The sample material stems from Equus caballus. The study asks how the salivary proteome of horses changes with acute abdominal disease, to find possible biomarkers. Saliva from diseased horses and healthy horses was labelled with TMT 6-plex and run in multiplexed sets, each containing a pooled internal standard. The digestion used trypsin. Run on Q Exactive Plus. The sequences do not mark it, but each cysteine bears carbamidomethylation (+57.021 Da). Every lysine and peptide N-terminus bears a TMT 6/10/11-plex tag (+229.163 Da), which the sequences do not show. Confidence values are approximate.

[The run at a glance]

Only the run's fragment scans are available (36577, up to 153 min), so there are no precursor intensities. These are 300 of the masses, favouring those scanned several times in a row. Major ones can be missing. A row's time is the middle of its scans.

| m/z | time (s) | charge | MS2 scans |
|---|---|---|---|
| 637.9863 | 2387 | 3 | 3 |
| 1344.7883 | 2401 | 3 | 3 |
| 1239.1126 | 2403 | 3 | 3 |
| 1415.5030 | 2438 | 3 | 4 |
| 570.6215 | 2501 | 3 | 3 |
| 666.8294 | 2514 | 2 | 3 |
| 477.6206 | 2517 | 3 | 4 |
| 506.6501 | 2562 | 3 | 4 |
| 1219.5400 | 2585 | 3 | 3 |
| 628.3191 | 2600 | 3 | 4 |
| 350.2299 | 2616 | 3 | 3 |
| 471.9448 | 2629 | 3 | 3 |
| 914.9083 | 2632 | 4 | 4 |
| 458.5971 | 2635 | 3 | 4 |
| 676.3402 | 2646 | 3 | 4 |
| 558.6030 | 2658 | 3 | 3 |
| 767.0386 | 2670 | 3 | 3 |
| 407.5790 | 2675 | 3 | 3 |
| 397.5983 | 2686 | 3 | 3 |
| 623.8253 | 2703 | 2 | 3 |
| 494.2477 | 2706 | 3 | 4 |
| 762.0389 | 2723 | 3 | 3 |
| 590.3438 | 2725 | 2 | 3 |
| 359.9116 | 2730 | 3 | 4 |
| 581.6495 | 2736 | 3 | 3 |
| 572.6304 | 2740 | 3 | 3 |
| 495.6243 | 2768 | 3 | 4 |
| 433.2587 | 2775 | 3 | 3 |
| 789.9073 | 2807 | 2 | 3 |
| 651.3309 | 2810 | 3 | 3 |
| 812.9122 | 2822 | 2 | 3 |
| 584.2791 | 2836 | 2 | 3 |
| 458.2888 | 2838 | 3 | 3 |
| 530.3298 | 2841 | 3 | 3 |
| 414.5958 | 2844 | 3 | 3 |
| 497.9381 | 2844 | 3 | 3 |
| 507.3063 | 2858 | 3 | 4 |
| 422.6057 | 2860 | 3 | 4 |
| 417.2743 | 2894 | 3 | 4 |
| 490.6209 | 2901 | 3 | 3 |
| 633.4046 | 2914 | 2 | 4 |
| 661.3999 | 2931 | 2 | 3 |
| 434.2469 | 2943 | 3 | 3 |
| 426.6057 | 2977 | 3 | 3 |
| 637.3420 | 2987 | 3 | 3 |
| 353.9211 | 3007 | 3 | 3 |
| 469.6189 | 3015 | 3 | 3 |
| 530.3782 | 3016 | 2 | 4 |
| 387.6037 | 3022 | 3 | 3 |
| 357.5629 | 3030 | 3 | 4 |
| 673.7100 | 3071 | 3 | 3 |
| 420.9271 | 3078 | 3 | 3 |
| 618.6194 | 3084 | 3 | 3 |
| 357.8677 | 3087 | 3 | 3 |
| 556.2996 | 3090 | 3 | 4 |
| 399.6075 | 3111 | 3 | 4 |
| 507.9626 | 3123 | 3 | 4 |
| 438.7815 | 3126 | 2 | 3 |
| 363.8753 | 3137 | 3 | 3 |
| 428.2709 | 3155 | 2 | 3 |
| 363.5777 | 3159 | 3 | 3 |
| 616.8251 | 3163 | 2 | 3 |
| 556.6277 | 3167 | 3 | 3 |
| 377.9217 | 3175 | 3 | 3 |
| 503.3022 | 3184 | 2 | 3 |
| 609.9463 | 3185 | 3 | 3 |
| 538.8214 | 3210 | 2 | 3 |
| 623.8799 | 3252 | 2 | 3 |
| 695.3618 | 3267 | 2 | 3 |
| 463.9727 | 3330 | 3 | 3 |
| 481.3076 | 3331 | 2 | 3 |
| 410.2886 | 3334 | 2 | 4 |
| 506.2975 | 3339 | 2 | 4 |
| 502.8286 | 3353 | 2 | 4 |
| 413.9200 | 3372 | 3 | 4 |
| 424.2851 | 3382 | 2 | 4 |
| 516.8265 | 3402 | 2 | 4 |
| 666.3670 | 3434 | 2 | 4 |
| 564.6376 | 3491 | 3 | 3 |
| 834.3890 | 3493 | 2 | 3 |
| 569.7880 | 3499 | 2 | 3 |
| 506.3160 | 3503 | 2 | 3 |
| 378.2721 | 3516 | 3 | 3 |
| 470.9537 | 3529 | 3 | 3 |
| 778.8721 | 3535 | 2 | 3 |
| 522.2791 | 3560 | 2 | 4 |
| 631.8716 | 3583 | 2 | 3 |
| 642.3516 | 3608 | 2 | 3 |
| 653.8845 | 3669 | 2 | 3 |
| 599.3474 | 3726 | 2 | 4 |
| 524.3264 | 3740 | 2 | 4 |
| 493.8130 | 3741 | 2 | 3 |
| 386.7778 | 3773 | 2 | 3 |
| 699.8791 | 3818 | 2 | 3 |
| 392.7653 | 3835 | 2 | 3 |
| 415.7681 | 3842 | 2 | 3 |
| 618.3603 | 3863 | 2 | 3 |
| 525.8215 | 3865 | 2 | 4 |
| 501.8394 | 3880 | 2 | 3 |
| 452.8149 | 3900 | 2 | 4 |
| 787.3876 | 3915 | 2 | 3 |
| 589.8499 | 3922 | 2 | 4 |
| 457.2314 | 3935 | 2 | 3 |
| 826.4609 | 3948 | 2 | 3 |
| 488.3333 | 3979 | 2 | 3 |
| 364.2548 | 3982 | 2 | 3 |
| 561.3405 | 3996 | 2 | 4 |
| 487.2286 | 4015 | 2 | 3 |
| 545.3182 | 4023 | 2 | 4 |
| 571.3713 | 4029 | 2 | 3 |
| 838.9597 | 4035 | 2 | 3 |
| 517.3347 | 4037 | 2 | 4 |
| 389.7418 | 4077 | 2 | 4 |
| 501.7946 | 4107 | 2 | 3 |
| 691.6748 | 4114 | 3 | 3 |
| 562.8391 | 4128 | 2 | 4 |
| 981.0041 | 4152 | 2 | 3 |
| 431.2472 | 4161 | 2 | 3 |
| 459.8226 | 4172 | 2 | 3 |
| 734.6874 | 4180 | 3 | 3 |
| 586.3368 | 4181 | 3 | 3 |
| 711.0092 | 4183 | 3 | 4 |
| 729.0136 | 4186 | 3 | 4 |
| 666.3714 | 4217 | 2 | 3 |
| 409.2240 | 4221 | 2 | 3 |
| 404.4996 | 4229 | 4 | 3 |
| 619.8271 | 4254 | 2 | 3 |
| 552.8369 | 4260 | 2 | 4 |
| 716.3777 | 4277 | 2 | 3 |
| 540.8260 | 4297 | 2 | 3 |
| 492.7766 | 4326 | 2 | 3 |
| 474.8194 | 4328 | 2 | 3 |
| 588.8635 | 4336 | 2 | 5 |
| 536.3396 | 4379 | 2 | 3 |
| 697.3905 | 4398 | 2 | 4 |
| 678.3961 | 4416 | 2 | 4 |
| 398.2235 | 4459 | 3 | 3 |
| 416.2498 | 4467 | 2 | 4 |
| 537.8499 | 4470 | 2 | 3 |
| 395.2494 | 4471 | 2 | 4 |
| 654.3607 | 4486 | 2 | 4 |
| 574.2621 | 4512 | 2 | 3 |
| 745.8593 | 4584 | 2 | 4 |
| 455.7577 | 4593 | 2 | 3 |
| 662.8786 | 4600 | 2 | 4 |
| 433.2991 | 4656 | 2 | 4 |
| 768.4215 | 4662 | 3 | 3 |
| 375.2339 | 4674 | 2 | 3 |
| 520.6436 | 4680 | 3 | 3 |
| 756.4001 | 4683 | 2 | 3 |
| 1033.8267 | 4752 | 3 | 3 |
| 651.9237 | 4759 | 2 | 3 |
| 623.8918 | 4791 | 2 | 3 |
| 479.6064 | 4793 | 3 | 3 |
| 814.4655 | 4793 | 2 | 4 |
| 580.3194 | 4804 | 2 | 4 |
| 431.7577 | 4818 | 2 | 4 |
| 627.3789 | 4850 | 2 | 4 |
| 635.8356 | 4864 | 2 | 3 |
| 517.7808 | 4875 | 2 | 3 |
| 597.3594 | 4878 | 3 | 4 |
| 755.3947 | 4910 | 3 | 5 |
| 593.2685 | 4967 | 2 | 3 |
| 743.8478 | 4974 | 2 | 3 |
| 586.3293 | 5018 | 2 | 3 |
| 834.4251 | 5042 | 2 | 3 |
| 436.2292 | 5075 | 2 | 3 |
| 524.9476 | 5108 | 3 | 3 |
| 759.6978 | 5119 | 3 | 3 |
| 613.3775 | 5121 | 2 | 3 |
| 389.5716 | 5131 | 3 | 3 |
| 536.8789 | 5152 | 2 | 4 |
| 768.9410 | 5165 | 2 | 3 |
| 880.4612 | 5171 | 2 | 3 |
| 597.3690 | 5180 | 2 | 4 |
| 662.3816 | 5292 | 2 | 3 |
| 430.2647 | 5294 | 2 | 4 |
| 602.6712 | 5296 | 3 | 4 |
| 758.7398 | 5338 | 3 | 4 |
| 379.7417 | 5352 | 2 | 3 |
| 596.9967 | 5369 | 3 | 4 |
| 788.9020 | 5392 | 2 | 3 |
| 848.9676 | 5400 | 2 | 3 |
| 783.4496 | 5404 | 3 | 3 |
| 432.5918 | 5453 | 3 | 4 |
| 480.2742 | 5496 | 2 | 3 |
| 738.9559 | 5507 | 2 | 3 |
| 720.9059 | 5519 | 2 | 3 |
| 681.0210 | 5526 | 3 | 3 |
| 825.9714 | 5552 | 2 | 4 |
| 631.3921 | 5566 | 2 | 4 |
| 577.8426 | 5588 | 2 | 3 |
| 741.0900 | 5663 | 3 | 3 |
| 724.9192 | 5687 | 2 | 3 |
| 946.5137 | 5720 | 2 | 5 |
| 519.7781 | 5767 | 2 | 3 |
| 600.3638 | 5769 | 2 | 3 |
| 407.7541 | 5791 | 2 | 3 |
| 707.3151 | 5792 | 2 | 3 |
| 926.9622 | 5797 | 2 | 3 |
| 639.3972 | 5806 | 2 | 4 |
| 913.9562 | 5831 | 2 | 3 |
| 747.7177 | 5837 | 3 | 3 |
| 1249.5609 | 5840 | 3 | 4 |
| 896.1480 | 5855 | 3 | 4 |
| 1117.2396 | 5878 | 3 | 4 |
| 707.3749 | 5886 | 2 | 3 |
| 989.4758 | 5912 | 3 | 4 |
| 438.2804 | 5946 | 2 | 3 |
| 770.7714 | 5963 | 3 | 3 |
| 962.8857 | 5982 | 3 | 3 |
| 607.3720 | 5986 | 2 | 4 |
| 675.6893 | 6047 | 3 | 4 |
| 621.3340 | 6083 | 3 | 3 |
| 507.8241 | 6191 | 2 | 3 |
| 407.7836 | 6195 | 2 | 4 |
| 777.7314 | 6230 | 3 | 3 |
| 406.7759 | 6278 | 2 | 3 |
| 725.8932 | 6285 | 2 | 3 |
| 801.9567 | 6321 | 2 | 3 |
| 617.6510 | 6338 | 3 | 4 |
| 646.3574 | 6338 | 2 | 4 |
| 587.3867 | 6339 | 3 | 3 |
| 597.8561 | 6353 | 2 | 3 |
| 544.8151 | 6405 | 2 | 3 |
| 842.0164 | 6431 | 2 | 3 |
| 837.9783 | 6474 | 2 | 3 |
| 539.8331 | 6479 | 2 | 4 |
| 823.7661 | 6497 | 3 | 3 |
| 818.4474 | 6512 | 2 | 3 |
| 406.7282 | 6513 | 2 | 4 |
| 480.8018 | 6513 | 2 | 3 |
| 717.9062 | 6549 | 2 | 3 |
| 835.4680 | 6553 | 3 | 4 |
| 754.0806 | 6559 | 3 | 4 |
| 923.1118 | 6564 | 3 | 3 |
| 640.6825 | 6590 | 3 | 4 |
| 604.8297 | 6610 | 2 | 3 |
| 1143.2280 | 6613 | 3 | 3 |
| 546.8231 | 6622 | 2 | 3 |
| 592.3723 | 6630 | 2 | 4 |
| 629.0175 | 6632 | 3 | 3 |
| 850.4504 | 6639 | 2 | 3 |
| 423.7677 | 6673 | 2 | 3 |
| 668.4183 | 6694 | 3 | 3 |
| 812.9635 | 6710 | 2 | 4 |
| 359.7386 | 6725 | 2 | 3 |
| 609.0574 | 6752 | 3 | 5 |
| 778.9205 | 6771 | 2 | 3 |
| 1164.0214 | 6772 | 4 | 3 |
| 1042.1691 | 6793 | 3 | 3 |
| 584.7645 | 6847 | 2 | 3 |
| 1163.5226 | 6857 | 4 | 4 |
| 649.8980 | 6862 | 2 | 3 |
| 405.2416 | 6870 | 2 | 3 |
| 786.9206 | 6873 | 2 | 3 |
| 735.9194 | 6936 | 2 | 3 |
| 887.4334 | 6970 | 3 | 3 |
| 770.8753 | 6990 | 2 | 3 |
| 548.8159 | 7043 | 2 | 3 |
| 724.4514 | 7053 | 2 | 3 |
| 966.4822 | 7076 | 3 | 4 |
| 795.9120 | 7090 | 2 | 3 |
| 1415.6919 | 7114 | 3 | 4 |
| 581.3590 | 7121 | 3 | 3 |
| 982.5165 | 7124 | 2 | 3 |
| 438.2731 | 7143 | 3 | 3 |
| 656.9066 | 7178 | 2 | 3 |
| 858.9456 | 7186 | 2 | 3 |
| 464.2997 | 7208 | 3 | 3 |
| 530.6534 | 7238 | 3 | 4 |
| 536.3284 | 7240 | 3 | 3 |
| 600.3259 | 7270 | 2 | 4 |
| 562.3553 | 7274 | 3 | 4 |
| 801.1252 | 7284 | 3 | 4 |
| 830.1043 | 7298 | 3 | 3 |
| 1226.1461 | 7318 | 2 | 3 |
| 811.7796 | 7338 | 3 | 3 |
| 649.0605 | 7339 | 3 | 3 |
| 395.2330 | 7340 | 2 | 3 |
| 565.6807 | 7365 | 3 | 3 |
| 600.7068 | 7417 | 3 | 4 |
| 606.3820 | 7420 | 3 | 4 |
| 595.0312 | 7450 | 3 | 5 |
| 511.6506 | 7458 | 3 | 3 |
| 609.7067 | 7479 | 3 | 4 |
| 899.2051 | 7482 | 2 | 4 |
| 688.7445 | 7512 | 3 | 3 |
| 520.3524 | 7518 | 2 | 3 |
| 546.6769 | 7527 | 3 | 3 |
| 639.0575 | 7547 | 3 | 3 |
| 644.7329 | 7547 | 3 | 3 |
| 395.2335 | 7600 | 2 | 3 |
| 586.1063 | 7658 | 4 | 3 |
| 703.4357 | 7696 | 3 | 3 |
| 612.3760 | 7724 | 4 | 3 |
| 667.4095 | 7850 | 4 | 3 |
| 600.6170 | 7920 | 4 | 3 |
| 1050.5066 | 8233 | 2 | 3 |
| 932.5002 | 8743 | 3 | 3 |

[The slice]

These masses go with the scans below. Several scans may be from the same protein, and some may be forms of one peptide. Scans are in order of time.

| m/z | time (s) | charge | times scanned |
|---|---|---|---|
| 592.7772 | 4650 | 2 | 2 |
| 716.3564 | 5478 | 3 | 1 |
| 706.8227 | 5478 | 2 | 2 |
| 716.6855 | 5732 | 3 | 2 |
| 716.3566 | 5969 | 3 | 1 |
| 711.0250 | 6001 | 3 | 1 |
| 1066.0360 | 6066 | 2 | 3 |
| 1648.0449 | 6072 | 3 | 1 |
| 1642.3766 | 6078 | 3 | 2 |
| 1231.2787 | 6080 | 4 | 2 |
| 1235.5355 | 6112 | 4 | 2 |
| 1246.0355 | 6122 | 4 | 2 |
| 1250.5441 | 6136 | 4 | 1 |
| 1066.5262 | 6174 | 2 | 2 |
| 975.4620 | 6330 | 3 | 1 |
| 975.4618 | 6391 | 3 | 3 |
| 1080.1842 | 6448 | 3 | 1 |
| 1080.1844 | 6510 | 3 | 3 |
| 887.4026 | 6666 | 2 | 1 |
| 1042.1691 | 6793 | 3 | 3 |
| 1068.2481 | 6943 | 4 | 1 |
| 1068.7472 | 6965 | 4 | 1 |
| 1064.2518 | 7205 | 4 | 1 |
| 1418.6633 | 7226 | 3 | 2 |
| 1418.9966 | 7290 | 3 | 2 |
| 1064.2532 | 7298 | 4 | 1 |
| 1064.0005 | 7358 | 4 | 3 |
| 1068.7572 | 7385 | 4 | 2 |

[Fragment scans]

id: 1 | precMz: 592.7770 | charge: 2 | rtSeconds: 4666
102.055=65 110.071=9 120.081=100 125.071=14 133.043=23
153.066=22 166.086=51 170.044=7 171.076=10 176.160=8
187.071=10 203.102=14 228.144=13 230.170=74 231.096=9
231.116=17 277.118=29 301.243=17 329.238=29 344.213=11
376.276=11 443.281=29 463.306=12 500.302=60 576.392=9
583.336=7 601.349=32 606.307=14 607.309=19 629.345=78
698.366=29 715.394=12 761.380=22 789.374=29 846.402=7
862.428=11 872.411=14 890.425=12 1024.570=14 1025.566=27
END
Putative peptide: VNGECTEF
Reliability: 0.99
Protein: Major allergen Equ c 1 (Q95182)
Matched peaks: 102.055 [immonium E] | 120.081 [immonium F] | 133.043 [immonium C(cam)] | 166.086 [y1] | 187.071 [int. GE] | 203.102 [int. TE-CO] | 230.170 [tag ion] | 231.096 [int. TE] | 277.118 [y2-H2O] | 301.243 [a1] | 329.238 [b1] | 443.281 [b2] | 500.302 [b3] | 601.349 [a4] | 629.345 [b4] | 761.380 [a5] | 789.374 [b5] | 862.428 [a6] | 872.411 [b6-H2O] | 890.425 [b6]

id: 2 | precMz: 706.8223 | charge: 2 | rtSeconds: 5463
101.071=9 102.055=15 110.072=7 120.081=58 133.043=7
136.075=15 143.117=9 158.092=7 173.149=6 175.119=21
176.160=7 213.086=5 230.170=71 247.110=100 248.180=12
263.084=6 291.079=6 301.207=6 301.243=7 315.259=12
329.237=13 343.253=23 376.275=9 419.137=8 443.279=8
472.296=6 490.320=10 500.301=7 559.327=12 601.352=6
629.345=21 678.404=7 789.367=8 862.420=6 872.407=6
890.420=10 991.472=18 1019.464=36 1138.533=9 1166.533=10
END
Relative to scan 1, the neutral mass is about 228.09 Da heavier. Recurring here: scan 1's b1, b2, b3, b4, b5 and b6.
Putative peptide: VNGECTEFPM
Reliability: 0.99
Protein: Major allergen Equ c 1 (Q95182)
Matched peaks: 102.055 [immonium E] | 120.081 [immonium F] | 133.043 [immonium C(cam)] | 230.170 [tag ion] | 247.110 [y2] | 301.243 [a1] | 329.237 [b1] | 443.279 [b2] | 500.301 [b3] | 601.352 [a4] | 629.345 [b4] | 789.367 [b5] | 862.420 [a6] | 872.407 [b6-H2O] | 890.420 [b6] | 991.472 [a7] | 1019.464 [b7] | 1138.533 [a8] | 1166.533 [b8]

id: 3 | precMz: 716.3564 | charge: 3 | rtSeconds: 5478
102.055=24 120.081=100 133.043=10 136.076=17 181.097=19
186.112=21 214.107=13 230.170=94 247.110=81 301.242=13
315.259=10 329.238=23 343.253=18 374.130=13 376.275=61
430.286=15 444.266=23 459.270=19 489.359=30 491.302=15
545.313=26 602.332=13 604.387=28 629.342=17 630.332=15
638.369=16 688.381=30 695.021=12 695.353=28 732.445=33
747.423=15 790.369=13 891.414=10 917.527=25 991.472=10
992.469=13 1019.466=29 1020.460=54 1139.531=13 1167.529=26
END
Relative to scan 2, this peptide measures about 734.42 Da heavier. Shared peaks include that scan's b1, b4 and b7.
Putative peptide: VNGECTEFPM(+15.99)VFDK
Reliability: 0.90
Protein: Major allergen Equ c 1 (Q95182)
Matched peaks: 102.055 [immonium E] | 120.081 [immonium F] | 133.043 [immonium C(cam)] | 230.170 [tag ion] | 301.242 [a1] | 329.238 [b1] | 376.275 [y1] | 491.302 [y2] | 629.342 [b4] | 638.369 [y3] | 695.021 [p-CH4SO+++] | 695.353 [p-CH4SO+++ M+1] | 917.527 [y6-CH4SO] | 991.472 [a7] | 1019.466 [b7]

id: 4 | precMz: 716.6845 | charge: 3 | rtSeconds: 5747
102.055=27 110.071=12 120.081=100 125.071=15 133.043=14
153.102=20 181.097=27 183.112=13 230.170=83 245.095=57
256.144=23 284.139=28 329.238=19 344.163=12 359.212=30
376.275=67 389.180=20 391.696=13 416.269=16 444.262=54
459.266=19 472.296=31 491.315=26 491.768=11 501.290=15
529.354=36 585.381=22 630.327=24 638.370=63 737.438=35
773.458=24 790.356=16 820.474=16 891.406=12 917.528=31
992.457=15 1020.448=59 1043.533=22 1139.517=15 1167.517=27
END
Compared with scan 3, this peptide measures about 0.98 Da heavier. Recurring here: scan 3's b1, y1 and y3. Shifted by that mass: that scan's b4 to 630.327, b7 to 1020.448.
Putative peptide: VN(+0.98)GECTEFPM(+15.99)VFDK
Reliability: 0.95
Other candidates: VN(+0.98)GECTEFP(+15.99)MVFDK, probability 0.05
The peaks do not settle the modification site.
Protein: Major allergen Equ c 1 (Q95182)
Matched peaks, assuming the first: 102.055 [immonium E] | 120.081 [immonium F] | 133.043 [immonium C(cam)] | 230.170 [tag ion] | 245.095 [int. PM(+15.99)] | 329.238 [b1] | 344.163 [int. PM(+15.99)V] | 376.275 [y1] | 416.269 [a2] | 444.262 [b2] | 501.290 [b3] | 630.327 [b4] | 638.370 [y3] | 737.438 [y4] | 790.356 [b5] | 820.474 [y5-CH4SO] | 891.406 [b6] | 917.528 [y6-CH4SO] | 992.457 [a7] | 1020.448 [b7] | 1139.517 [a8] | 1167.517 [b8]

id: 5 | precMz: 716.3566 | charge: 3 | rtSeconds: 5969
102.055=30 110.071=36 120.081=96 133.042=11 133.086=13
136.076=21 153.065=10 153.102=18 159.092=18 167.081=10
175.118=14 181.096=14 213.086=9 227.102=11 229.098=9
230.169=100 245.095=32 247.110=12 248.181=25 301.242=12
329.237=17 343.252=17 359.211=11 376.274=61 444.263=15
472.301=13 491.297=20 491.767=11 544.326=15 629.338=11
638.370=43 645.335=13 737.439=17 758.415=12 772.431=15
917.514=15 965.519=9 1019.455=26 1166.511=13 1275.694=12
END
The same precursor as scan 3, but 8 min later. Shared peaks include scan 3's b1, b4, b7, y1, y2 and y3.
Putative peptide: VNGECTEFPM(+15.99)VFDK
Reliability: 0.98
Protein: Major allergen Equ c 1 (Q95182)
Matched peaks: 102.055 [immonium E] | 120.081 [immonium F] | 133.042 [immonium C(cam)] | 230.169 [tag ion] | 301.242 [a1] | 329.237 [b1] | 376.274 [y1] | 472.301 [a3] | 491.297 [y2] | 629.338 [b4] | 638.370 [y3] | 737.439 [y4] | 1019.455 [b7]

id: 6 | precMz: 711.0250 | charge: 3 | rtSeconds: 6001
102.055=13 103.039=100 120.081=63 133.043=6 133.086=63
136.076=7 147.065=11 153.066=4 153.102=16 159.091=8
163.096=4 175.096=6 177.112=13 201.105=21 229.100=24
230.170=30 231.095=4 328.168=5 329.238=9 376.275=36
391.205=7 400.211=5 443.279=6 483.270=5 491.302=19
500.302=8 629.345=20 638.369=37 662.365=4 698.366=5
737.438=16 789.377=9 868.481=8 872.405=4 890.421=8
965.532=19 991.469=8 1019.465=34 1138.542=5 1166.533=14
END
Against scan 3, this peptide measures about 15.99 Da lighter. Shared peaks include scan 3's b1, b4, b7, y1, y2 and y3.
Putative peptide: VNGECTEFPMVFDK
Reliability: 0.99
Protein: Major allergen Equ c 1 (Q95182)
Matched peaks: 102.055 [immonium E] | 120.081 [immonium F] | 133.043 [immonium C(cam)] | 201.105 [int. PM-CO] | 229.100 [int. PM] | 230.170 [tag ion] | 231.095 [int. TE] | 328.168 [int. PMV] | 329.238 [b1] | 376.275 [y1] | 443.279 [b2] | 483.270 [y6++] | 491.302 [y2] | 500.302 [b3] | 629.345 [b4] | 638.369 [y3] | 737.438 [y4] | 789.377 [b5] | 868.481 [y5] | 872.405 [b6-H2O] | 890.421 [b6] | 965.532 [y6] | 991.469 [a7] | 1019.465 [b7] | 1138.542 [a8] | 1166.533 [b8]

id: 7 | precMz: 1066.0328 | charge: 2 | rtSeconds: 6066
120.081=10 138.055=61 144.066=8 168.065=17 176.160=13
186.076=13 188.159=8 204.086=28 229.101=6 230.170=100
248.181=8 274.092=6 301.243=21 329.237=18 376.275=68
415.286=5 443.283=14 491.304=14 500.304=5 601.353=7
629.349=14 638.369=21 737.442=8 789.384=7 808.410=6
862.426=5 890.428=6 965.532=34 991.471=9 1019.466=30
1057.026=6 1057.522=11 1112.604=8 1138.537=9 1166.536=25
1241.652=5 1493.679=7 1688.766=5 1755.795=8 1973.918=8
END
Same neutral mass as scan 6, at another charge. Recurring here: that scan's b6, b7, b8, y1, y2, y3, y4 and y6.
Putative peptide: VNGECTEFPMVFDK
Reliability: 0.99
Protein: Major allergen Equ c 1 (Q95182)
Matched peaks: 120.081 [immonium F] | 229.101 [int. PM] | 230.170 [tag ion] | 301.243 [a1] | 329.237 [b1] | 376.275 [y1] | 415.286 [a2] | 443.283 [b2] | 491.304 [y2] | 500.304 [b3] | 601.353 [a4] | 629.349 [b4] | 638.369 [y3] | 737.442 [y4] | 789.384 [b5] | 862.426 [a6] | 890.428 [b6] | 965.532 [y6] | 991.471 [a7] | 1019.466 [b7] | 1057.026 [p-H2O++] | 1057.522 [p-NH3++] | 1112.604 [y7] | 1138.537 [a8] | 1166.536 [b8] | 1241.652 [y8] | 1493.679 [b11] | 1688.766 [y12] | 1755.795 [b13]

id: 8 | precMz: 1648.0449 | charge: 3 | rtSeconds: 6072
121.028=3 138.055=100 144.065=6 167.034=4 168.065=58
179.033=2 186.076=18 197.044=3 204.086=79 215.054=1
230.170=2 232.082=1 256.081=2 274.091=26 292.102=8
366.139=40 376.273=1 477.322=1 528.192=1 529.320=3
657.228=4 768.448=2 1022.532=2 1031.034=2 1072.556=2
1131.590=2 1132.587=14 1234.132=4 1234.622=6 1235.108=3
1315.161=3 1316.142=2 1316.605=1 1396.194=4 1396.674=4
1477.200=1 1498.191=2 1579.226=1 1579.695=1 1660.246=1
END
Putative peptide: ALDNSSLYAEYQTK plus an N-glycan near 2880 Da; its composition is open, taking the precursor as the M+1 isotope peak
Reliability: 0.90
Protein: Major allergen Equ c 1 (Q95182)
Matched peaks: 138.055 [HexNAc fragment] | 144.065 [HexNAc fragment] | 168.065 [HexNAc-2H2O] | 186.076 [HexNAc-H2O] | 204.086 [HexNAc] | 230.170 [tag ion] | 366.139 [HexHexNAc] | 376.273 [y1] | 477.322 [y2] | 528.192 [Hex2HexNAc] | 529.320 [b3] | 768.448 [y4] | 1031.034 [Y0++] | 1131.590 [y7] | 1132.587 [Y1++] | 1234.132 [Y2++] | 1315.161 [Y3++] | 1396.194 [Y4++] | 1477.200 [Y5++]

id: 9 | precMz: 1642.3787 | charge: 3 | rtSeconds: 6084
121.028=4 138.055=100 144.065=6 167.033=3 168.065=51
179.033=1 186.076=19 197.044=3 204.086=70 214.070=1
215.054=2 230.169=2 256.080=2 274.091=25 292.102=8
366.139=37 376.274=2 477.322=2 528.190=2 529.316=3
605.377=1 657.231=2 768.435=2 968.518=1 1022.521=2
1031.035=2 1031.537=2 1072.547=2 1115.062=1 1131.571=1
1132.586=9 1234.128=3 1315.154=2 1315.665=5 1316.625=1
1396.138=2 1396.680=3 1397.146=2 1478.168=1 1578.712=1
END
Putative peptide: ALDNSSLYAEYQTK with an N-glycan of about 2864 Da, composition not settled
Reliability: 0.90
Protein: Major allergen Equ c 1 (Q95182)
Matched peaks: 138.055 [HexNAc fragment] | 144.065 [HexNAc fragment] | 168.065 [HexNAc-2H2O] | 186.076 [HexNAc-H2O] | 204.086 [HexNAc] | 230.169 [tag ion] | 366.139 [HexHexNAc] | 376.274 [y1] | 477.322 [y2] | 528.190 [Hex2HexNAc] | 529.316 [b3] | 605.377 [y3] | 768.435 [y4] | 968.518 [y6] | 1031.035 [Y0++] | 1031.537 [Y0++ M+1] | 1131.571 [y7] | 1132.586 [Y1++] | 1234.128 [Y2++] | 1315.154 [Y3++] | 1315.665 [Y3++ M+1]

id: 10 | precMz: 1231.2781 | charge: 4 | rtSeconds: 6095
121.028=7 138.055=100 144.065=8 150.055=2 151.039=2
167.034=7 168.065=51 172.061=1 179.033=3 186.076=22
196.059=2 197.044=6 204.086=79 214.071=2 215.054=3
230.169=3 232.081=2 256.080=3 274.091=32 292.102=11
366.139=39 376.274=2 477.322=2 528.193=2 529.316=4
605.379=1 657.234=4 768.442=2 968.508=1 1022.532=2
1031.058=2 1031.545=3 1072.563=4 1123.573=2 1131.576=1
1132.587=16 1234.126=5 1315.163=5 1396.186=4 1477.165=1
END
Putative peptide: ALDN(+2861.00)SSLYAEYQTK
Reliability: 0.90
Protein: Major allergen Equ c 1 (Q95182)
Matched peaks: 138.055 [HexNAc fragment] | 144.065 [HexNAc fragment] | 168.065 [HexNAc-2H2O] | 186.076 [HexNAc-H2O] | 204.086 [HexNAc] | 230.169 [tag ion] | 274.091 [NeuAc-H2O] | 292.102 [NeuAc] | 366.139 [HexHexNAc] | 376.274 [y1] | 477.322 [y2] | 528.193 [Hex2HexNAc] | 529.316 [b3] | 605.379 [y3] | 657.234 [HexHexNAcNeuAc] | 768.442 [y4] | 1131.576 [y7] | 1132.587 [Y1++] | 1234.126 [Y2++] | 1396.186 [Y4++]

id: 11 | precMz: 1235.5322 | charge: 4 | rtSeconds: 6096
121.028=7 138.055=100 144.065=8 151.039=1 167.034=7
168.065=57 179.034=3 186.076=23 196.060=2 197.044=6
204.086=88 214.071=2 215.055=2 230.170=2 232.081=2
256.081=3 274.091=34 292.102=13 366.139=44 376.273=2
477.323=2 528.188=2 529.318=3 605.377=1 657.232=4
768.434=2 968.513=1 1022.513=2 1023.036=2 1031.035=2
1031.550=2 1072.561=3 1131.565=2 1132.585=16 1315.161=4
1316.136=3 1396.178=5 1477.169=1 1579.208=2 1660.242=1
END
Putative peptide: ALDNSSLYAEYQTK carrying about 2878 Da of N-glycan of unsettled composition
Reliability: 0.90
Protein: Major allergen Equ c 1 (Q95182)
Matched peaks: 138.055 [HexNAc fragment] | 144.065 [HexNAc fragment] | 168.065 [HexNAc-2H2O] | 186.076 [HexNAc-H2O] | 204.086 [HexNAc] | 230.170 [tag ion] | 274.091 [NeuAc-H2O] | 292.102 [NeuAc] | 366.139 [HexHexNAc] | 376.273 [y1] | 477.323 [y2] | 528.188 [Hex2HexNAc] | 529.318 [b3] | 605.377 [y3] | 657.232 [HexHexNAcNeuAc] | 768.434 [y4] | 968.513 [y6] | 1031.035 [Y0++] | 1132.585 [Y1++] | 1315.161 [Y3++] | 1396.178 [Y4++]

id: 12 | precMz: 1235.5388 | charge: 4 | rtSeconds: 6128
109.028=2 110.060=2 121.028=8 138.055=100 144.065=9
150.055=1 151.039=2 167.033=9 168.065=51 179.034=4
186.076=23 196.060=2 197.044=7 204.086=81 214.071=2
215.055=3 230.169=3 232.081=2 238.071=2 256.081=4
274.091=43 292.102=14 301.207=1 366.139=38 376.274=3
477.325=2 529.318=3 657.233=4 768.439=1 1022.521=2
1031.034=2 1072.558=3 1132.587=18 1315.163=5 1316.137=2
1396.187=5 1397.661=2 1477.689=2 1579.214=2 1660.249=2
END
Putative peptide: ALDNSSLYAEYQTK plus an N-glycan near 2878 Da; its composition is open
Reliability: 0.90
Protein: Major allergen Equ c 1 (Q95182)
Matched peaks: 138.055 [HexNAc fragment] | 144.065 [HexNAc fragment] | 168.065 [HexNAc-2H2O] | 186.076 [HexNAc-H2O] | 204.086 [HexNAc] | 230.169 [tag ion] | 274.091 [NeuAc-H2O] | 292.102 [NeuAc] | 301.207 [b1] | 366.139 [HexHexNAc] | 376.274 [y1] | 477.325 [y2] | 529.318 [b3] | 657.233 [HexHexNAcNeuAc] | 768.439 [y4] | 1031.034 [Y0++] | 1132.587 [Y1++] | 1315.163 [Y3++] | 1396.187 [Y4++]

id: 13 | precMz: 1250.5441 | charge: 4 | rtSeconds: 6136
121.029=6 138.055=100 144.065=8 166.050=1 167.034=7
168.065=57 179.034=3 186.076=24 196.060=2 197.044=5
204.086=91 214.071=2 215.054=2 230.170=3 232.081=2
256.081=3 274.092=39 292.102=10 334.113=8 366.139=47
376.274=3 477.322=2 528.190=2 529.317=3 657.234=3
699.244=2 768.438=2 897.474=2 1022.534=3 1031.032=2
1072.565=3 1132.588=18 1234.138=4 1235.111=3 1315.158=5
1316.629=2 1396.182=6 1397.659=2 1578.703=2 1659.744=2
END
Putative peptide: ALDNSSLYAEYQTK, glycosylated (about 2936 Da of glycan, composition uncertain), taking the precursor as the M+2 isotope peak
Reliability: 0.90
Protein: Major allergen Equ c 1 (Q95182)
Matched peaks: 138.055 [HexNAc fragment] | 144.065 [HexNAc fragment] | 168.065 [HexNAc-2H2O] | 186.076 [HexNAc-H2O] | 204.086 [HexNAc] | 230.170 [tag ion] | 274.092 [NeuAc-H2O] | 292.102 [NeuAc] | 366.139 [HexHexNAc] | 376.274 [y1] | 477.322 [y2] | 528.190 [Hex2HexNAc] | 529.317 [b3] | 657.234 [HexHexNAcNeuAc] | 768.438 [y4] | 897.474 [y5] | 1132.588 [Y1++] | 1234.138 [Y2++] | 1315.158 [Y3++] | 1396.182 [Y4++]

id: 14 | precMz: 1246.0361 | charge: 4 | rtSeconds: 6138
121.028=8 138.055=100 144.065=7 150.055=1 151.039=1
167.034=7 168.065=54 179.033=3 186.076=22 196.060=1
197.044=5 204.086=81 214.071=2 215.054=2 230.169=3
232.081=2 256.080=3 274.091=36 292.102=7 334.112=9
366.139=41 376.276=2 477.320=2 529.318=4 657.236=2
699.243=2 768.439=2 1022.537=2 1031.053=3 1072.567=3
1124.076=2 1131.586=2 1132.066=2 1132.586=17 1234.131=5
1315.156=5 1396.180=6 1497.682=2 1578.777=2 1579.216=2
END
Putative peptide: ALDNSSLYAEYQTK carrying about 2920 Da of N-glycan of unsettled composition
Reliability: 0.90
Protein: Major allergen Equ c 1 (Q95182)
Matched peaks: 138.055 [HexNAc fragment] | 144.065 [HexNAc fragment] | 168.065 [HexNAc-2H2O] | 186.076 [HexNAc-H2O] | 204.086 [HexNAc] | 230.169 [tag ion] | 274.091 [NeuAc-H2O] | 292.102 [NeuAc] | 366.139 [HexHexNAc] | 376.276 [y1] | 477.320 [y2] | 529.318 [b3] | 657.236 [HexHexNAcNeuAc] | 768.439 [y4] | 1031.053 [Y0++] | 1131.586 [y7] | 1132.586 [Y1++] | 1234.131 [Y2++] | 1315.156 [Y3++] | 1396.180 [Y4++]

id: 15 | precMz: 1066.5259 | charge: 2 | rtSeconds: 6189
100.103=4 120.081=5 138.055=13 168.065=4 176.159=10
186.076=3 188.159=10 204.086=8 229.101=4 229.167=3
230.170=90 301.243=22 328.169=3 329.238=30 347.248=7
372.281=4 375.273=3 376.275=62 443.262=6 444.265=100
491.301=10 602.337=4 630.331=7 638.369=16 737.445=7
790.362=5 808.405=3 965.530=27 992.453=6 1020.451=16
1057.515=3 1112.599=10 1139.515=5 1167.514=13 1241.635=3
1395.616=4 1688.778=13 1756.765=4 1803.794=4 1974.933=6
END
Against scan 6, this peptide measures about 0.98 Da heavier. Shared peaks include that scan's b1, y1, y2, y3, y4 and y6. Shifted by that mass: that scan's b2 to 444.265, b4 to 630.331, b5 to 790.362, b7 to 1020.451, b8 to 1167.514.
Putative peptide: VN(+0.98)GECTEFPMVFDK
Reliability: 0.99
Protein: Major allergen Equ c 1 (Q95182)
Matched peaks: 120.081 [immonium F] | 229.101 [int. PM] | 230.170 [tag ion] | 301.243 [a1] | 328.169 [int. PMV] | 329.238 [b1] | 376.275 [y1] | 444.265 [b2] | 491.301 [y2] | 602.337 [a4] | 630.331 [b4] | 638.369 [y3] | 737.445 [y4] | 790.362 [b5] | 965.530 [y6] | 992.453 [a7] | 1020.451 [b7] | 1057.515 [p-H2O++] | 1112.599 [y7] | 1139.515 [a8] | 1167.514 [b8] | 1241.635 [y8] | 1395.616 [b10] | 1688.778 [y12] | 1756.765 [b13] | 1803.794 [y13]

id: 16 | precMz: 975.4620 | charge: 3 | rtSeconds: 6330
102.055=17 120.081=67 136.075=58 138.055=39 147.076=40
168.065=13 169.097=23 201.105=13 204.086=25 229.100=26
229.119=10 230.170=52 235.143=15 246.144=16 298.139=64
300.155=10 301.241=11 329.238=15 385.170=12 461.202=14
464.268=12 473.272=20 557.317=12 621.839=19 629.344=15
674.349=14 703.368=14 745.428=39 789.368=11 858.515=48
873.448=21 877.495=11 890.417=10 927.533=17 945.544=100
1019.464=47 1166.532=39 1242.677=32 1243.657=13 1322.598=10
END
Relative to scan 6, this peptide measures about 793.31 Da heavier. Shared peaks include scan 6's b1, b4, b5, b6, b7 and b8.
Putative peptide: VNGECTEFPMVFDKTEEDGVY
Reliability: 0.80
Other candidates: other, probability 0.20
Protein: Major allergen Equ c 1 (Q95182), if the peptide is right
Matched peaks: 102.055 [immonium E] | 120.081 [immonium F] | 136.075 [immonium Y] | 230.170 [tag ion] | 301.241 [a1] | 329.238 [b1] | 629.344 [b4] | 789.368 [b5] | 890.417 [b6] | 1019.464 [b7] | 1166.532 [b8] | 1322.598 [b19++]

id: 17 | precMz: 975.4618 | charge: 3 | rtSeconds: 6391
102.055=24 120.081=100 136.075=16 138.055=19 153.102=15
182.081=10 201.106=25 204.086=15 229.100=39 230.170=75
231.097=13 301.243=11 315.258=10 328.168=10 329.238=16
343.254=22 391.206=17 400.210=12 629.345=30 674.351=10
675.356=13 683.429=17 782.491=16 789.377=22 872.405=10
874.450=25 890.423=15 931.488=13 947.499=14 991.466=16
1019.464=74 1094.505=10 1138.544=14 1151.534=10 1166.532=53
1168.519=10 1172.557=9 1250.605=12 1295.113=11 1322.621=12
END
Relative to scan 6, the neutral mass is about 793.31 Da heavier. Shared peaks include that scan's b1, b4, b5, b6, b7 and b8.
Putative peptide: VNGECTEFPMVFDKTEEDGVY
Reliability: 0.90
Protein: Major allergen Equ c 1 (Q95182)
Matched peaks: 102.055 [immonium E] | 120.081 [immonium F] | 136.075 [immonium Y] | 182.081 [y1] | 201.106 [int. PM-CO] | 229.100 [int. PM] | 230.170 [tag ion] | 231.097 [int. TE] | 301.243 [a1] | 328.168 [int. PMV] | 329.238 [b1] | 629.345 [b4] | 789.377 [b5] | 872.405 [b6-H2O] | 890.423 [b6] | 991.466 [a7] | 1019.464 [b7] | 1138.544 [a8] | 1166.532 [b8] | 1322.621 [b19++]

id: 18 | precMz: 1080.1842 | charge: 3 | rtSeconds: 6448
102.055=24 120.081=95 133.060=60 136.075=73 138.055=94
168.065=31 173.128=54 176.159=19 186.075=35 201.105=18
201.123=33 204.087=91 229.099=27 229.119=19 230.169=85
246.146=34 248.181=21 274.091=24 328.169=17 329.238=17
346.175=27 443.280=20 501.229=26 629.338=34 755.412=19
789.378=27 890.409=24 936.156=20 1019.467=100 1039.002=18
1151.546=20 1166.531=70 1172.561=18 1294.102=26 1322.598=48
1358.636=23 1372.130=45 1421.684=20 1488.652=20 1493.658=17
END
Relative to scan 17, this peptide measures about 314.17 Da heavier. Shared peaks include scan 17's b1, b4, b5, b6, b7, b8 and b19++.
Putative peptide: VNGECTEFPMVFDKTEEDGVYSLN
Reliability: 0.99
Protein: Major allergen Equ c 1 (Q95182)
Matched peaks: 102.055 [immonium E] | 120.081 [immonium F] | 133.060 [y1] | 136.075 [immonium Y] | 173.128 [int. SL-CO] | 201.105 [int. PM-CO] | 201.123 [int. SL] | 229.099 [int. PM] | 229.119 [y2-NH3] | 230.169 [tag ion] | 246.146 [y2] | 328.169 [int. PMV] | 329.238 [b1] | 443.280 [b2] | 629.338 [b4] | 789.378 [b5] | 890.409 [b6] | 1019.467 [b7] | 1166.531 [b8] | 1294.102 [b18++] | 1322.598 [b19++] | 1372.130 [b20++]

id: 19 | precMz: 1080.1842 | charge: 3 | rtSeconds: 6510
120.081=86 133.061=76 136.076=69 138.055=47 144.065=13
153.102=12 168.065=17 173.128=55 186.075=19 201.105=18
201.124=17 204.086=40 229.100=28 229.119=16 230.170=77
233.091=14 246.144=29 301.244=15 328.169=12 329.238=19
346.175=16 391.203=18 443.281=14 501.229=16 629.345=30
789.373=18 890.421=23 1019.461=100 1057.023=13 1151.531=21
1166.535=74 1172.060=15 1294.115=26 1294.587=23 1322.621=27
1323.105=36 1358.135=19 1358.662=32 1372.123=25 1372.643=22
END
The same precursor as scan 18. The peaks in common include scan 18's b5, b6, b7, b8, b18++, b19++, y1 and y2.
Putative peptide: VNGECTEFPMVFDKTEEDGVYSLN
Reliability: 0.99
Protein: Major allergen Equ c 1 (Q95182)
Matched peaks: 120.081 [immonium F] | 133.061 [y1] | 136.076 [immonium Y] | 173.128 [int. SL-CO] | 201.105 [int. PM-CO] | 201.124 [int. SL] | 229.100 [int. PM] | 229.119 [y2-NH3] | 230.170 [tag ion] | 246.144 [y2] | 301.244 [a1] | 328.169 [int. PMV] | 329.238 [b1] | 443.281 [b2] | 629.345 [b4] | 789.373 [b5] | 890.421 [b6] | 1019.461 [b7] | 1057.023 [b14++] | 1166.535 [b8] | 1172.060 [b16++] | 1294.115 [b18++] | 1322.621 [b19++]

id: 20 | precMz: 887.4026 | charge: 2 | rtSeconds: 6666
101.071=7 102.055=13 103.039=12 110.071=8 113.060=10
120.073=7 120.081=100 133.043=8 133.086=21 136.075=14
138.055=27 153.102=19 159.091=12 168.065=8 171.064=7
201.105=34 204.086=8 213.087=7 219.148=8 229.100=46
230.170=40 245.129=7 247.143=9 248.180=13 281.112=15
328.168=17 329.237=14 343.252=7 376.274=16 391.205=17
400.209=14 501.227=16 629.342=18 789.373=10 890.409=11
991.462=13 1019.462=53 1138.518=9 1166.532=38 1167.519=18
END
Relative to scan 7, the neutral mass is about 357.26 Da lighter. Recurring here: that scan's b1, b4, b5, b7 and b8. Moved by the same mass: scan 7's y3 to 281.112 (y2 here).
Putative peptide: VNGECTEFPMVFD
Reliability: 0.99
Protein: Major allergen Equ c 1 (Q95182)
Matched peaks: 102.055 [immonium E] | 120.081 [immonium F] | 133.043 [immonium C(cam)] | 230.170 [tag ion] | 281.112 [y2] | 328.168 [int. PMV] | 329.237 [b1] | 629.342 [b4] | 789.373 [b5] | 991.462 [a7] | 1019.462 [b7] | 1166.532 [b8]

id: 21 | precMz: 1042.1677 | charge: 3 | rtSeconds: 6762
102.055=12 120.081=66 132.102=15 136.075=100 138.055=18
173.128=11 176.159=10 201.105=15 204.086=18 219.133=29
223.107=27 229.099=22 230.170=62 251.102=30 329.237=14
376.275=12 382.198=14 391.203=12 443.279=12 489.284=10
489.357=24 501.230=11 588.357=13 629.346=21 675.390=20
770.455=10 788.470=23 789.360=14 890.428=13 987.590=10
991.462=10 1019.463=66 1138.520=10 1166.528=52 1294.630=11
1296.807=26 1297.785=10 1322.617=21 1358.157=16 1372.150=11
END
Compared with scan 18, the neutral mass is about 114.05 Da lighter. The peaks in common include scan 18's b1, b2, b4, b6, b7, b8, b19++ and b20++. Moved by the same mass: scan 18's y2 to 132.102 (y1 here).
Putative peptide: VNGECTEFPMVFDKTEEDGVYSL
Reliability: 0.90
Protein: Major allergen Equ c 1 (Q95182)
Matched peaks: 102.055 [immonium E] | 120.081 [immonium F] | 132.102 [y1] | 136.075 [immonium Y] | 201.105 [int. PM-CO] | 219.133 [y2] | 223.107 [int. YS-CO] | 229.099 [int. PM] | 230.170 [tag ion] | 251.102 [int. YS] | 329.237 [b1] | 382.198 [y3] | 443.279 [b2] | 588.357 [int. KTE] | 629.346 [b4] | 890.428 [b6] | 991.462 [a7] | 1019.463 [b7] | 1166.528 [b8] | 1322.617 [b19++] | 1372.150 [b20++]

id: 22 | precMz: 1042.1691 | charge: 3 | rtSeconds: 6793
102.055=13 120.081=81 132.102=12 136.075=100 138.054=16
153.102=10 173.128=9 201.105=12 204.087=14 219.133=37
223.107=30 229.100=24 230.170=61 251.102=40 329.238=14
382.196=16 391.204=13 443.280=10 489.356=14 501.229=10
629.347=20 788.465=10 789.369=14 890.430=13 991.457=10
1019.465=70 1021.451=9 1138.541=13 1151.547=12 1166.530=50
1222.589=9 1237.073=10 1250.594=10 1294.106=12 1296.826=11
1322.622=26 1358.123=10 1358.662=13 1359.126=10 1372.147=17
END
The same precursor as scan 21. Recurring here: scan 21's b6, b7, b8, b19++, b20++, y1, y2 and y3.
Putative peptide: VNGECTEFPMVFDKTEEDGVYSL
Reliability: 0.99
Protein: Major allergen Equ c 1 (Q95182)
Matched peaks: 102.055 [immonium E] | 120.081 [immonium F] | 132.102 [y1] | 136.075 [immonium Y] | 201.105 [int. PM-CO] | 219.133 [y2] | 223.107 [int. YS-CO] | 229.100 [int. PM] | 230.170 [tag ion] | 251.102 [int. YS] | 329.238 [b1] | 382.196 [y3] | 443.280 [b2] | 629.347 [b4] | 789.369 [b5] | 890.430 [b6] | 1019.465 [b7] | 1138.541 [a8] | 1166.530 [b8] | 1294.106 [b18++] | 1322.622 [b19++] | 1372.147 [b20++]

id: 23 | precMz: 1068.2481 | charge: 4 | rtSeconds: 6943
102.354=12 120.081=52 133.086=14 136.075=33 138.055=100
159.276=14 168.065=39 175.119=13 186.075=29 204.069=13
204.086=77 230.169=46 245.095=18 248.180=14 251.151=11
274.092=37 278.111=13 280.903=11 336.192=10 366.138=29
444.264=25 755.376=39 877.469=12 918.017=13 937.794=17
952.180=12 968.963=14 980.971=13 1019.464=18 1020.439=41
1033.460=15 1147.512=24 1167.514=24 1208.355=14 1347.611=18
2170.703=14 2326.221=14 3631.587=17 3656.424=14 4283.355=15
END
Compared with scan 4, this peptide measures about 2121.93 Da heavier. Recurring here: that scan's b2, b7 and b8.
Putative peptide: VN(+0.98)GECTEFPM(+15.99)VFDKTEEDGVYSLNYDGYNVFR
Reliability: 0.80
Other candidates: VN(+0.98)GECTEFP(+15.99)MVFDKTEEDGVYSLNYDGYNVFR, probability 0.05
The peaks do not settle the modification site.
Protein: Major allergen Equ c 1 (Q95182)
Matched peaks, assuming the first: 120.081 [immonium F] | 136.075 [immonium Y] | 175.119 [y1] | 230.169 [tag ion] | 444.264 [b2] | 755.376 [y6] | 1020.439 [b7] | 1033.460 [y8] | 1147.512 [y9] | 1167.514 [b8] | 1347.611 [y11]

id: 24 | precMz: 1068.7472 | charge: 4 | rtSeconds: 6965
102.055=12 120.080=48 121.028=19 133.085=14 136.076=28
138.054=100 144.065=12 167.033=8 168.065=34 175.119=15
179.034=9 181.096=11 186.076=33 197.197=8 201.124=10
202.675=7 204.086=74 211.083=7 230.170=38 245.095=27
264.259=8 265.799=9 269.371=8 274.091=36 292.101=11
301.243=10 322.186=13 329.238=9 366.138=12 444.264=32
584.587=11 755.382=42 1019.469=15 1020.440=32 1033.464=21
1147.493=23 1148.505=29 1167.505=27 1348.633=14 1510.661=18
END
Putative peptide: VN(+0.98)GECTEFPM(+15.99)VFDKTEEDGVYSLNYDGYNVFR isolated at M+2
Reliability: 0.80
Other candidates: other, probability 0.20
Protein: Major allergen Equ c 1 (Q95182), if the peptide is right
Matched peaks: 102.055 [immonium E] | 120.080 [immonium F] | 136.076 [immonium Y] | 175.119 [y1] | 230.170 [tag ion] | 301.243 [a1] | 322.186 [y2] | 329.238 [b1] | 444.264 [b2] | 755.382 [y6] | 1020.440 [b7] | 1033.464 [y8] | 1167.505 [b8] | 1510.661 [b11]

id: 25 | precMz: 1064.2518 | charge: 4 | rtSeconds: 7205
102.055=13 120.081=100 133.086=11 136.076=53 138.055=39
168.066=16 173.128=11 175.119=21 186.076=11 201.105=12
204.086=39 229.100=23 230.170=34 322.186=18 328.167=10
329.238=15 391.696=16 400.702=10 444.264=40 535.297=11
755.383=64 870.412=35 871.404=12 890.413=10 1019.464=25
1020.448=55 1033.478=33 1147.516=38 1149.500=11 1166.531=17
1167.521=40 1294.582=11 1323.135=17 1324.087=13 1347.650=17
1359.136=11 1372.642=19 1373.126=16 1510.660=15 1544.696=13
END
Compared with scan 15, the neutral mass is about 2121.94 Da heavier. Recurring here: scan 15's b1, b2, b7 and b8.
Putative peptide: VN(+0.98)GECTEFPMVFDKTEEDGVYSLNYDGYNVFR
Reliability: 0.90
Protein: Major allergen Equ c 1 (Q95182)
Matched peaks: 102.055 [immonium E] | 120.081 [immonium F] | 136.076 [immonium Y] | 175.119 [y1] | 201.105 [int. PM-CO] | 229.100 [int. PM] | 230.170 [tag ion] | 322.186 [y2] | 328.167 [int. PMV] | 329.238 [b1] | 444.264 [b2] | 535.297 [y4] | 755.383 [y6] | 870.412 [y7] | 1020.448 [b7] | 1033.478 [y8] | 1147.516 [y9] | 1149.500 [b8-H2O] | 1167.521 [b8] | 1372.642 [b20++]

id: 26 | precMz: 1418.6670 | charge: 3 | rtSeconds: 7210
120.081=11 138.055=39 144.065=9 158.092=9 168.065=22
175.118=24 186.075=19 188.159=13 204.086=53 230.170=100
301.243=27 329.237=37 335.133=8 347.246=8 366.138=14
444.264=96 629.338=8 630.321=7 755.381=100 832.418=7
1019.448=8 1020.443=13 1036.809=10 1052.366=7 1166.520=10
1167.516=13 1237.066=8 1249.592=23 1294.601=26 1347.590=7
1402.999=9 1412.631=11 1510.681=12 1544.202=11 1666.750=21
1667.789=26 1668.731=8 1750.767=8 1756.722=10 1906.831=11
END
The same neutral mass as scan 25, at another charge and at about the same time. Recurring here: scan 25's b1, b2, b7, b8, y1 and y6.
Putative peptide: VN(+0.98)GECTEFPMVFDKTEEDGVYSLNYDGYNVFR
Reliability: 0.90
Protein: Major allergen Equ c 1 (Q95182)
Matched peaks: 120.081 [immonium F] | 158.092 [y1-NH3] | 175.118 [y1] | 230.170 [tag ion] | 301.243 [a1] | 329.237 [b1] | 335.133 [int. GYN] | 444.264 [b2] | 630.321 [b4] | 755.381 [y6] | 1020.443 [b7] | 1167.516 [b8] | 1237.066 [b17++] | 1249.592 [y19++] | 1294.601 [b18++] | 1412.631 [p-H2O+++] | 1510.681 [y12]

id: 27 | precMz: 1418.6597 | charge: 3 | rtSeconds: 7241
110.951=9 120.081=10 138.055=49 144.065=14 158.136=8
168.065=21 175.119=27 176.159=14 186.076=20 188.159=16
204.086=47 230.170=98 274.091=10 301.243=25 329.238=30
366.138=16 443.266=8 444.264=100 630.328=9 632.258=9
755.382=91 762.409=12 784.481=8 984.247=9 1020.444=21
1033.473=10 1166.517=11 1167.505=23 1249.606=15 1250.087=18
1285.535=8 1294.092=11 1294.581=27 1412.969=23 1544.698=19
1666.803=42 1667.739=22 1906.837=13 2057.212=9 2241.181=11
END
Same neutral mass as scan 25, in a different charge state. Shared peaks include that scan's b1, b2, b7, b8, y1, y6 and y8.
Putative peptide: VN(+0.98)GECTEFPMVFDKTEEDGVYSLNYDGYNVFR
Reliability: 0.90
Protein: Major allergen Equ c 1 (Q95182)
Matched peaks: 120.081 [immonium F] | 175.119 [y1] | 230.170 [tag ion] | 301.243 [a1] | 329.238 [b1] | 444.264 [b2] | 630.328 [b4] | 755.382 [y6] | 1020.444 [b7] | 1033.473 [y8] | 1167.505 [b8] | 1249.606 [y19++] | 1412.969 [p-NH3+++]

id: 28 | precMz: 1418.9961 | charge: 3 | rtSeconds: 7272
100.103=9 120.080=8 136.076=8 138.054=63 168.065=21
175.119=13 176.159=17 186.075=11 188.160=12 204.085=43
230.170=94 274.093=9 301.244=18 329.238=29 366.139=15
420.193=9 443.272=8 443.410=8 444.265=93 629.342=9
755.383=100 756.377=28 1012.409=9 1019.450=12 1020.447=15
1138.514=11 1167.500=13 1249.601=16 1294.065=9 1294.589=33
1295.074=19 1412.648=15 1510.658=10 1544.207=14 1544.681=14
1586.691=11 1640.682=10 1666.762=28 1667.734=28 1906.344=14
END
Putative peptide: VN(+0.98)GECTEFPMVFDKTEEDGVYSLNYDGYNVFR isolated at M+1
Reliability: 0.90
Protein: Major allergen Equ c 1 (Q95182)
Matched peaks: 120.080 [immonium F] | 136.076 [immonium Y] | 175.119 [y1] | 230.170 [tag ion] | 301.244 [a1] | 329.238 [b1] | 444.265 [b2] | 755.383 [y6] | 1020.447 [b7] | 1167.500 [b8] | 1249.601 [y19++] | 1294.589 [b18++] | 1412.648 [p-H2O+++] | 1544.207 [y24++] | 1666.762 [y14]

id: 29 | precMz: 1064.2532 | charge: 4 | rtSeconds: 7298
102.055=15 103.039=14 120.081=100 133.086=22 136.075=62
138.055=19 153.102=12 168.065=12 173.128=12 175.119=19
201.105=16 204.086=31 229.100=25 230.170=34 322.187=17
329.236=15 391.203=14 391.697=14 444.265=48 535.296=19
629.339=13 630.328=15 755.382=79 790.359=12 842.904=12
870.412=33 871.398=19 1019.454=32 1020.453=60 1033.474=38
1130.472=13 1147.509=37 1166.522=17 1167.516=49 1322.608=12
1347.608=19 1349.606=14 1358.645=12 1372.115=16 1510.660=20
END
Same neutral mass as scan 26, at another charge. Shared peaks include scan 26's b1, b2, b4, b7, b8, y1 and y6.
Putative peptide: VN(+0.98)GECTEFPMVFDKTEEDGVYSLNYDGYNVFR
Reliability: 0.90
Protein: Major allergen Equ c 1 (Q95182)
Matched peaks: 102.055 [immonium E] | 120.081 [immonium F] | 136.075 [immonium Y] | 175.119 [y1] | 201.105 [int. PM-CO] | 229.100 [int. PM] | 230.170 [tag ion] | 322.187 [y2] | 329.236 [b1] | 444.265 [b2] | 535.296 [y4] | 630.328 [b4] | 755.382 [y6] | 790.359 [b5] | 870.412 [y7] | 1020.453 [b7] | 1033.474 [y8] | 1130.472 [y9-NH3] | 1147.509 [y9] | 1167.516 [b8]

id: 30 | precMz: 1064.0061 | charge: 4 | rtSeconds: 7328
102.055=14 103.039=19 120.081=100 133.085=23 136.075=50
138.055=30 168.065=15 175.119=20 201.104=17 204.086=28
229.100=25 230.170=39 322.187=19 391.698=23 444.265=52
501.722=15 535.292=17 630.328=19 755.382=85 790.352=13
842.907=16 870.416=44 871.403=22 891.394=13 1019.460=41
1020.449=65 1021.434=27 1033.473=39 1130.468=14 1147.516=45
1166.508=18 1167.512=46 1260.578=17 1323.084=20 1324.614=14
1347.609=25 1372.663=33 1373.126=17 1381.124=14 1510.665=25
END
Relative to scan 27, the neutral mass is about 0.96 Da lighter. The peaks in common include scan 27's y1, y6 and y8. Shifted by that mass: scan 27's b7 to 1019.460.
Putative peptide: VNGECTEFPMVFDKTEEDGVYSLNYDGYNVFR
Reliability: 0.90
Protein: Major allergen Equ c 1 (Q95182)
Matched peaks: 102.055 [immonium E] | 120.081 [immonium F] | 136.075 [immonium Y] | 175.119 [y1] | 201.104 [int. PM-CO] | 229.100 [int. PM] | 230.170 [tag ion] | 322.187 [y2] | 535.292 [y4] | 755.382 [y6] | 870.416 [y7] | 891.394 [y15++] | 1019.460 [b7] | 1020.449 [y17++] | 1033.473 [y8] | 1130.468 [y9-NH3] | 1147.516 [y9] | 1260.578 [y10] | 1347.609 [y11]

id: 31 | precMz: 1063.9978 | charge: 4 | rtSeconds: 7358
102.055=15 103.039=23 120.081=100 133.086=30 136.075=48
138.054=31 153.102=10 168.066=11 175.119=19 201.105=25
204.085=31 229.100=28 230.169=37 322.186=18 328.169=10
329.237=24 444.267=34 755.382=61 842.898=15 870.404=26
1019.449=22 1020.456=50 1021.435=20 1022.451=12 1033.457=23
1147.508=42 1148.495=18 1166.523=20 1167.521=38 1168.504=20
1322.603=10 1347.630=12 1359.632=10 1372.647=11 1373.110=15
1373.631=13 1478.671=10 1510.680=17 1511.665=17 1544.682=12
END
Same precursor as scan 30. Recurring here: that scan's y1, y2, y6, y7, y8, y9, y11 and y17++.
Putative peptide: VNGECTEFPMVFDKTEEDGVYSLNYDGYNVFR
Reliability: 0.90
Protein: Major allergen Equ c 1 (Q95182)
Matched peaks: 102.055 [immonium E] | 120.081 [immonium F] | 136.075 [immonium Y] | 175.119 [y1] | 201.105 [int. PM-CO] | 229.100 [int. PM] | 230.169 [tag ion] | 322.186 [y2] | 328.169 [int. PMV] | 329.237 [b1] | 755.382 [y6] | 870.404 [y7] | 1019.449 [b7] | 1020.456 [y17++] | 1033.457 [y8] | 1147.508 [y9] | 1148.495 [b8-H2O] | 1166.523 [b8] | 1322.603 [b19++] | 1347.630 [y11] | 1510.680 [y12]

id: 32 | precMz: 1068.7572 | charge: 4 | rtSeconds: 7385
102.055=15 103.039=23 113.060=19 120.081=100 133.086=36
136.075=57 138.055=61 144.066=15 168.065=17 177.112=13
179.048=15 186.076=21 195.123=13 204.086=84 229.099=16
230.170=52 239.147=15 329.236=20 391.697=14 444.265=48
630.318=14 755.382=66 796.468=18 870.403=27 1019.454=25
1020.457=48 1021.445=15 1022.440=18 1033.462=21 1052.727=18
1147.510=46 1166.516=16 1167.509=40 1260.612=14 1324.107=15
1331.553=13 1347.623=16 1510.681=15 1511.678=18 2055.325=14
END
Putative peptide: VN(+0.98)GECTEFPM(+15.99)VFDKTEEDGVYSLNYDGYNVFR isolated at M+2
Reliability: 0.90
Protein: Major allergen Equ c 1 (Q95182)
Matched peaks: 102.055 [immonium E] | 120.081 [immonium F] | 136.075 [immonium Y] | 230.170 [tag ion] | 329.236 [b1] | 444.265 [b2] | 630.318 [b4] | 755.382 [y6] | 870.403 [y7] | 1020.457 [b7] | 1033.462 [y8] | 1147.510 [y9] | 1167.509 [b8] | 1260.612 [y10] | 1347.623 [y11] | 1510.681 [b11] | 1511.678 [b11 M+1]

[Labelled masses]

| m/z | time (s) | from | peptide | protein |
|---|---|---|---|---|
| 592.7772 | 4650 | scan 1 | VNGECTEF | Major allergen Equ c 1 (Q95182) |
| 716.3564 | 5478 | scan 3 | VNGECTEFPM(+15.99)VFDK | Major allergen Equ c 1 (Q95182) |
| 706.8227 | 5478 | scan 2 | VNGECTEFPM | Major allergen Equ c 1 (Q95182) |
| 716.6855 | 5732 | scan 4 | VN(+0.98)GECTEFPM(+15.99)VFDK (site uncertain) | Major allergen Equ c 1 (Q95182) |
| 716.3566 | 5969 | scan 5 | VNGECTEFPM(+15.99)VFDK | Major allergen Equ c 1 (Q95182) |
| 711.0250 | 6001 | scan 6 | VNGECTEFPMVFDK | Major allergen Equ c 1 (Q95182) |
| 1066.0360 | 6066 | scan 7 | VNGECTEFPMVFDK | Major allergen Equ c 1 (Q95182) |
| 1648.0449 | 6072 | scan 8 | ALDNSSLYAEYQTK, glycosylated (about 2880 Da of glycan, composition uncertain), taking the precursor as the M+1 isotope peak | Major allergen Equ c 1 (Q95182) |
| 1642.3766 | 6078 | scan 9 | ALDNSSLYAEYQTK plus an N-glycan near 2864 Da; its composition is open | Major allergen Equ c 1 (Q95182) |
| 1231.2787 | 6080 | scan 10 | ALDN(+2861.00)SSLYAEYQTK | Major allergen Equ c 1 (Q95182) |
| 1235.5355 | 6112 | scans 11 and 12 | ALDNSSLYAEYQTK carrying about 2878 Da of N-glycan of unsettled composition | Major allergen Equ c 1 (Q95182) |
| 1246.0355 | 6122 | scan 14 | ALDNSSLYAEYQTK carrying about 2920 Da of N-glycan of unsettled composition | Major allergen Equ c 1 (Q95182) |
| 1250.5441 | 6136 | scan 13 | ALDNSSLYAEYQTK carrying about 2936 Da of N-glycan of unsettled composition, taking the precursor as the M+2 isotope peak | Major allergen Equ c 1 (Q95182) |
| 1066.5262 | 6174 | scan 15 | VN(+0.98)GECTEFPMVFDK | Major allergen Equ c 1 (Q95182) |
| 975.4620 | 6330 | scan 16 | VNGECTEFPMVFDKTEEDGVY (uncertain) | Major allergen Equ c 1 (Q95182), if the peptide is right |
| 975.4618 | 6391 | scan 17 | VNGECTEFPMVFDKTEEDGVY | Major allergen Equ c 1 (Q95182) |
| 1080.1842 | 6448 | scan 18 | VNGECTEFPMVFDKTEEDGVYSLN | Major allergen Equ c 1 (Q95182) |
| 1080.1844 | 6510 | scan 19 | VNGECTEFPMVFDKTEEDGVYSLN | Major allergen Equ c 1 (Q95182) |
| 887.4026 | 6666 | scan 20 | VNGECTEFPMVFD | Major allergen Equ c 1 (Q95182) |
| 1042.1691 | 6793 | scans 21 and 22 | VNGECTEFPMVFDKTEEDGVYSL | Major allergen Equ c 1 (Q95182) |
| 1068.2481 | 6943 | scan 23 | VN(+0.98)GECTEFPM(+15.99)VFDKTEEDGVYSLNYDGYNVFR (site uncertain) | Major allergen Equ c 1 (Q95182) |
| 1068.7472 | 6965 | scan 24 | VN(+0.98)GECTEFPM(+15.99)VFDKTEEDGVYSLNYDGYNVFR isolated at M+2 (uncertain) | Major allergen Equ c 1 (Q95182), if the peptide is right |
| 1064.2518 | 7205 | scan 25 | VN(+0.98)GECTEFPMVFDKTEEDGVYSLNYDGYNVFR | Major allergen Equ c 1 (Q95182) |
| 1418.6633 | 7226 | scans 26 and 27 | VN(+0.98)GECTEFPMVFDKTEEDGVYSLNYDGYNVFR | Major allergen Equ c 1 (Q95182) |
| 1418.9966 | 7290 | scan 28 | VN(+0.98)GECTEFPMVFDKTEEDGVYSLNYDGYNVFR isolated at M+1 | Major allergen Equ c 1 (Q95182) |
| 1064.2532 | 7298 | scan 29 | VN(+0.98)GECTEFPMVFDKTEEDGVYSLNYDGYNVFR | Major allergen Equ c 1 (Q95182) |
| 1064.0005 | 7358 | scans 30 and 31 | VNGECTEFPMVFDKTEEDGVYSLNYDGYNVFR | Major allergen Equ c 1 (Q95182) |
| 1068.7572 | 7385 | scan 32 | VN(+0.98)GECTEFPM(+15.99)VFDKTEEDGVYSLNYDGYNVFR isolated at M+2 | Major allergen Equ c 1 (Q95182) |

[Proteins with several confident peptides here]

- Scans 1, 2, 3, 4, 5, 6, 7, 8, 9, 10, 11, 12, 13, 14, 15, 17, 18, 19, 20, 21, 22, 23, 25, 26, 27, 28, 29, 30, 31 and 32: 9 peptides of Major allergen Equ c 1 (Q95182). These scans cover residues 65-110 of its 187 residues. Scans 16 and 24 may belong here too.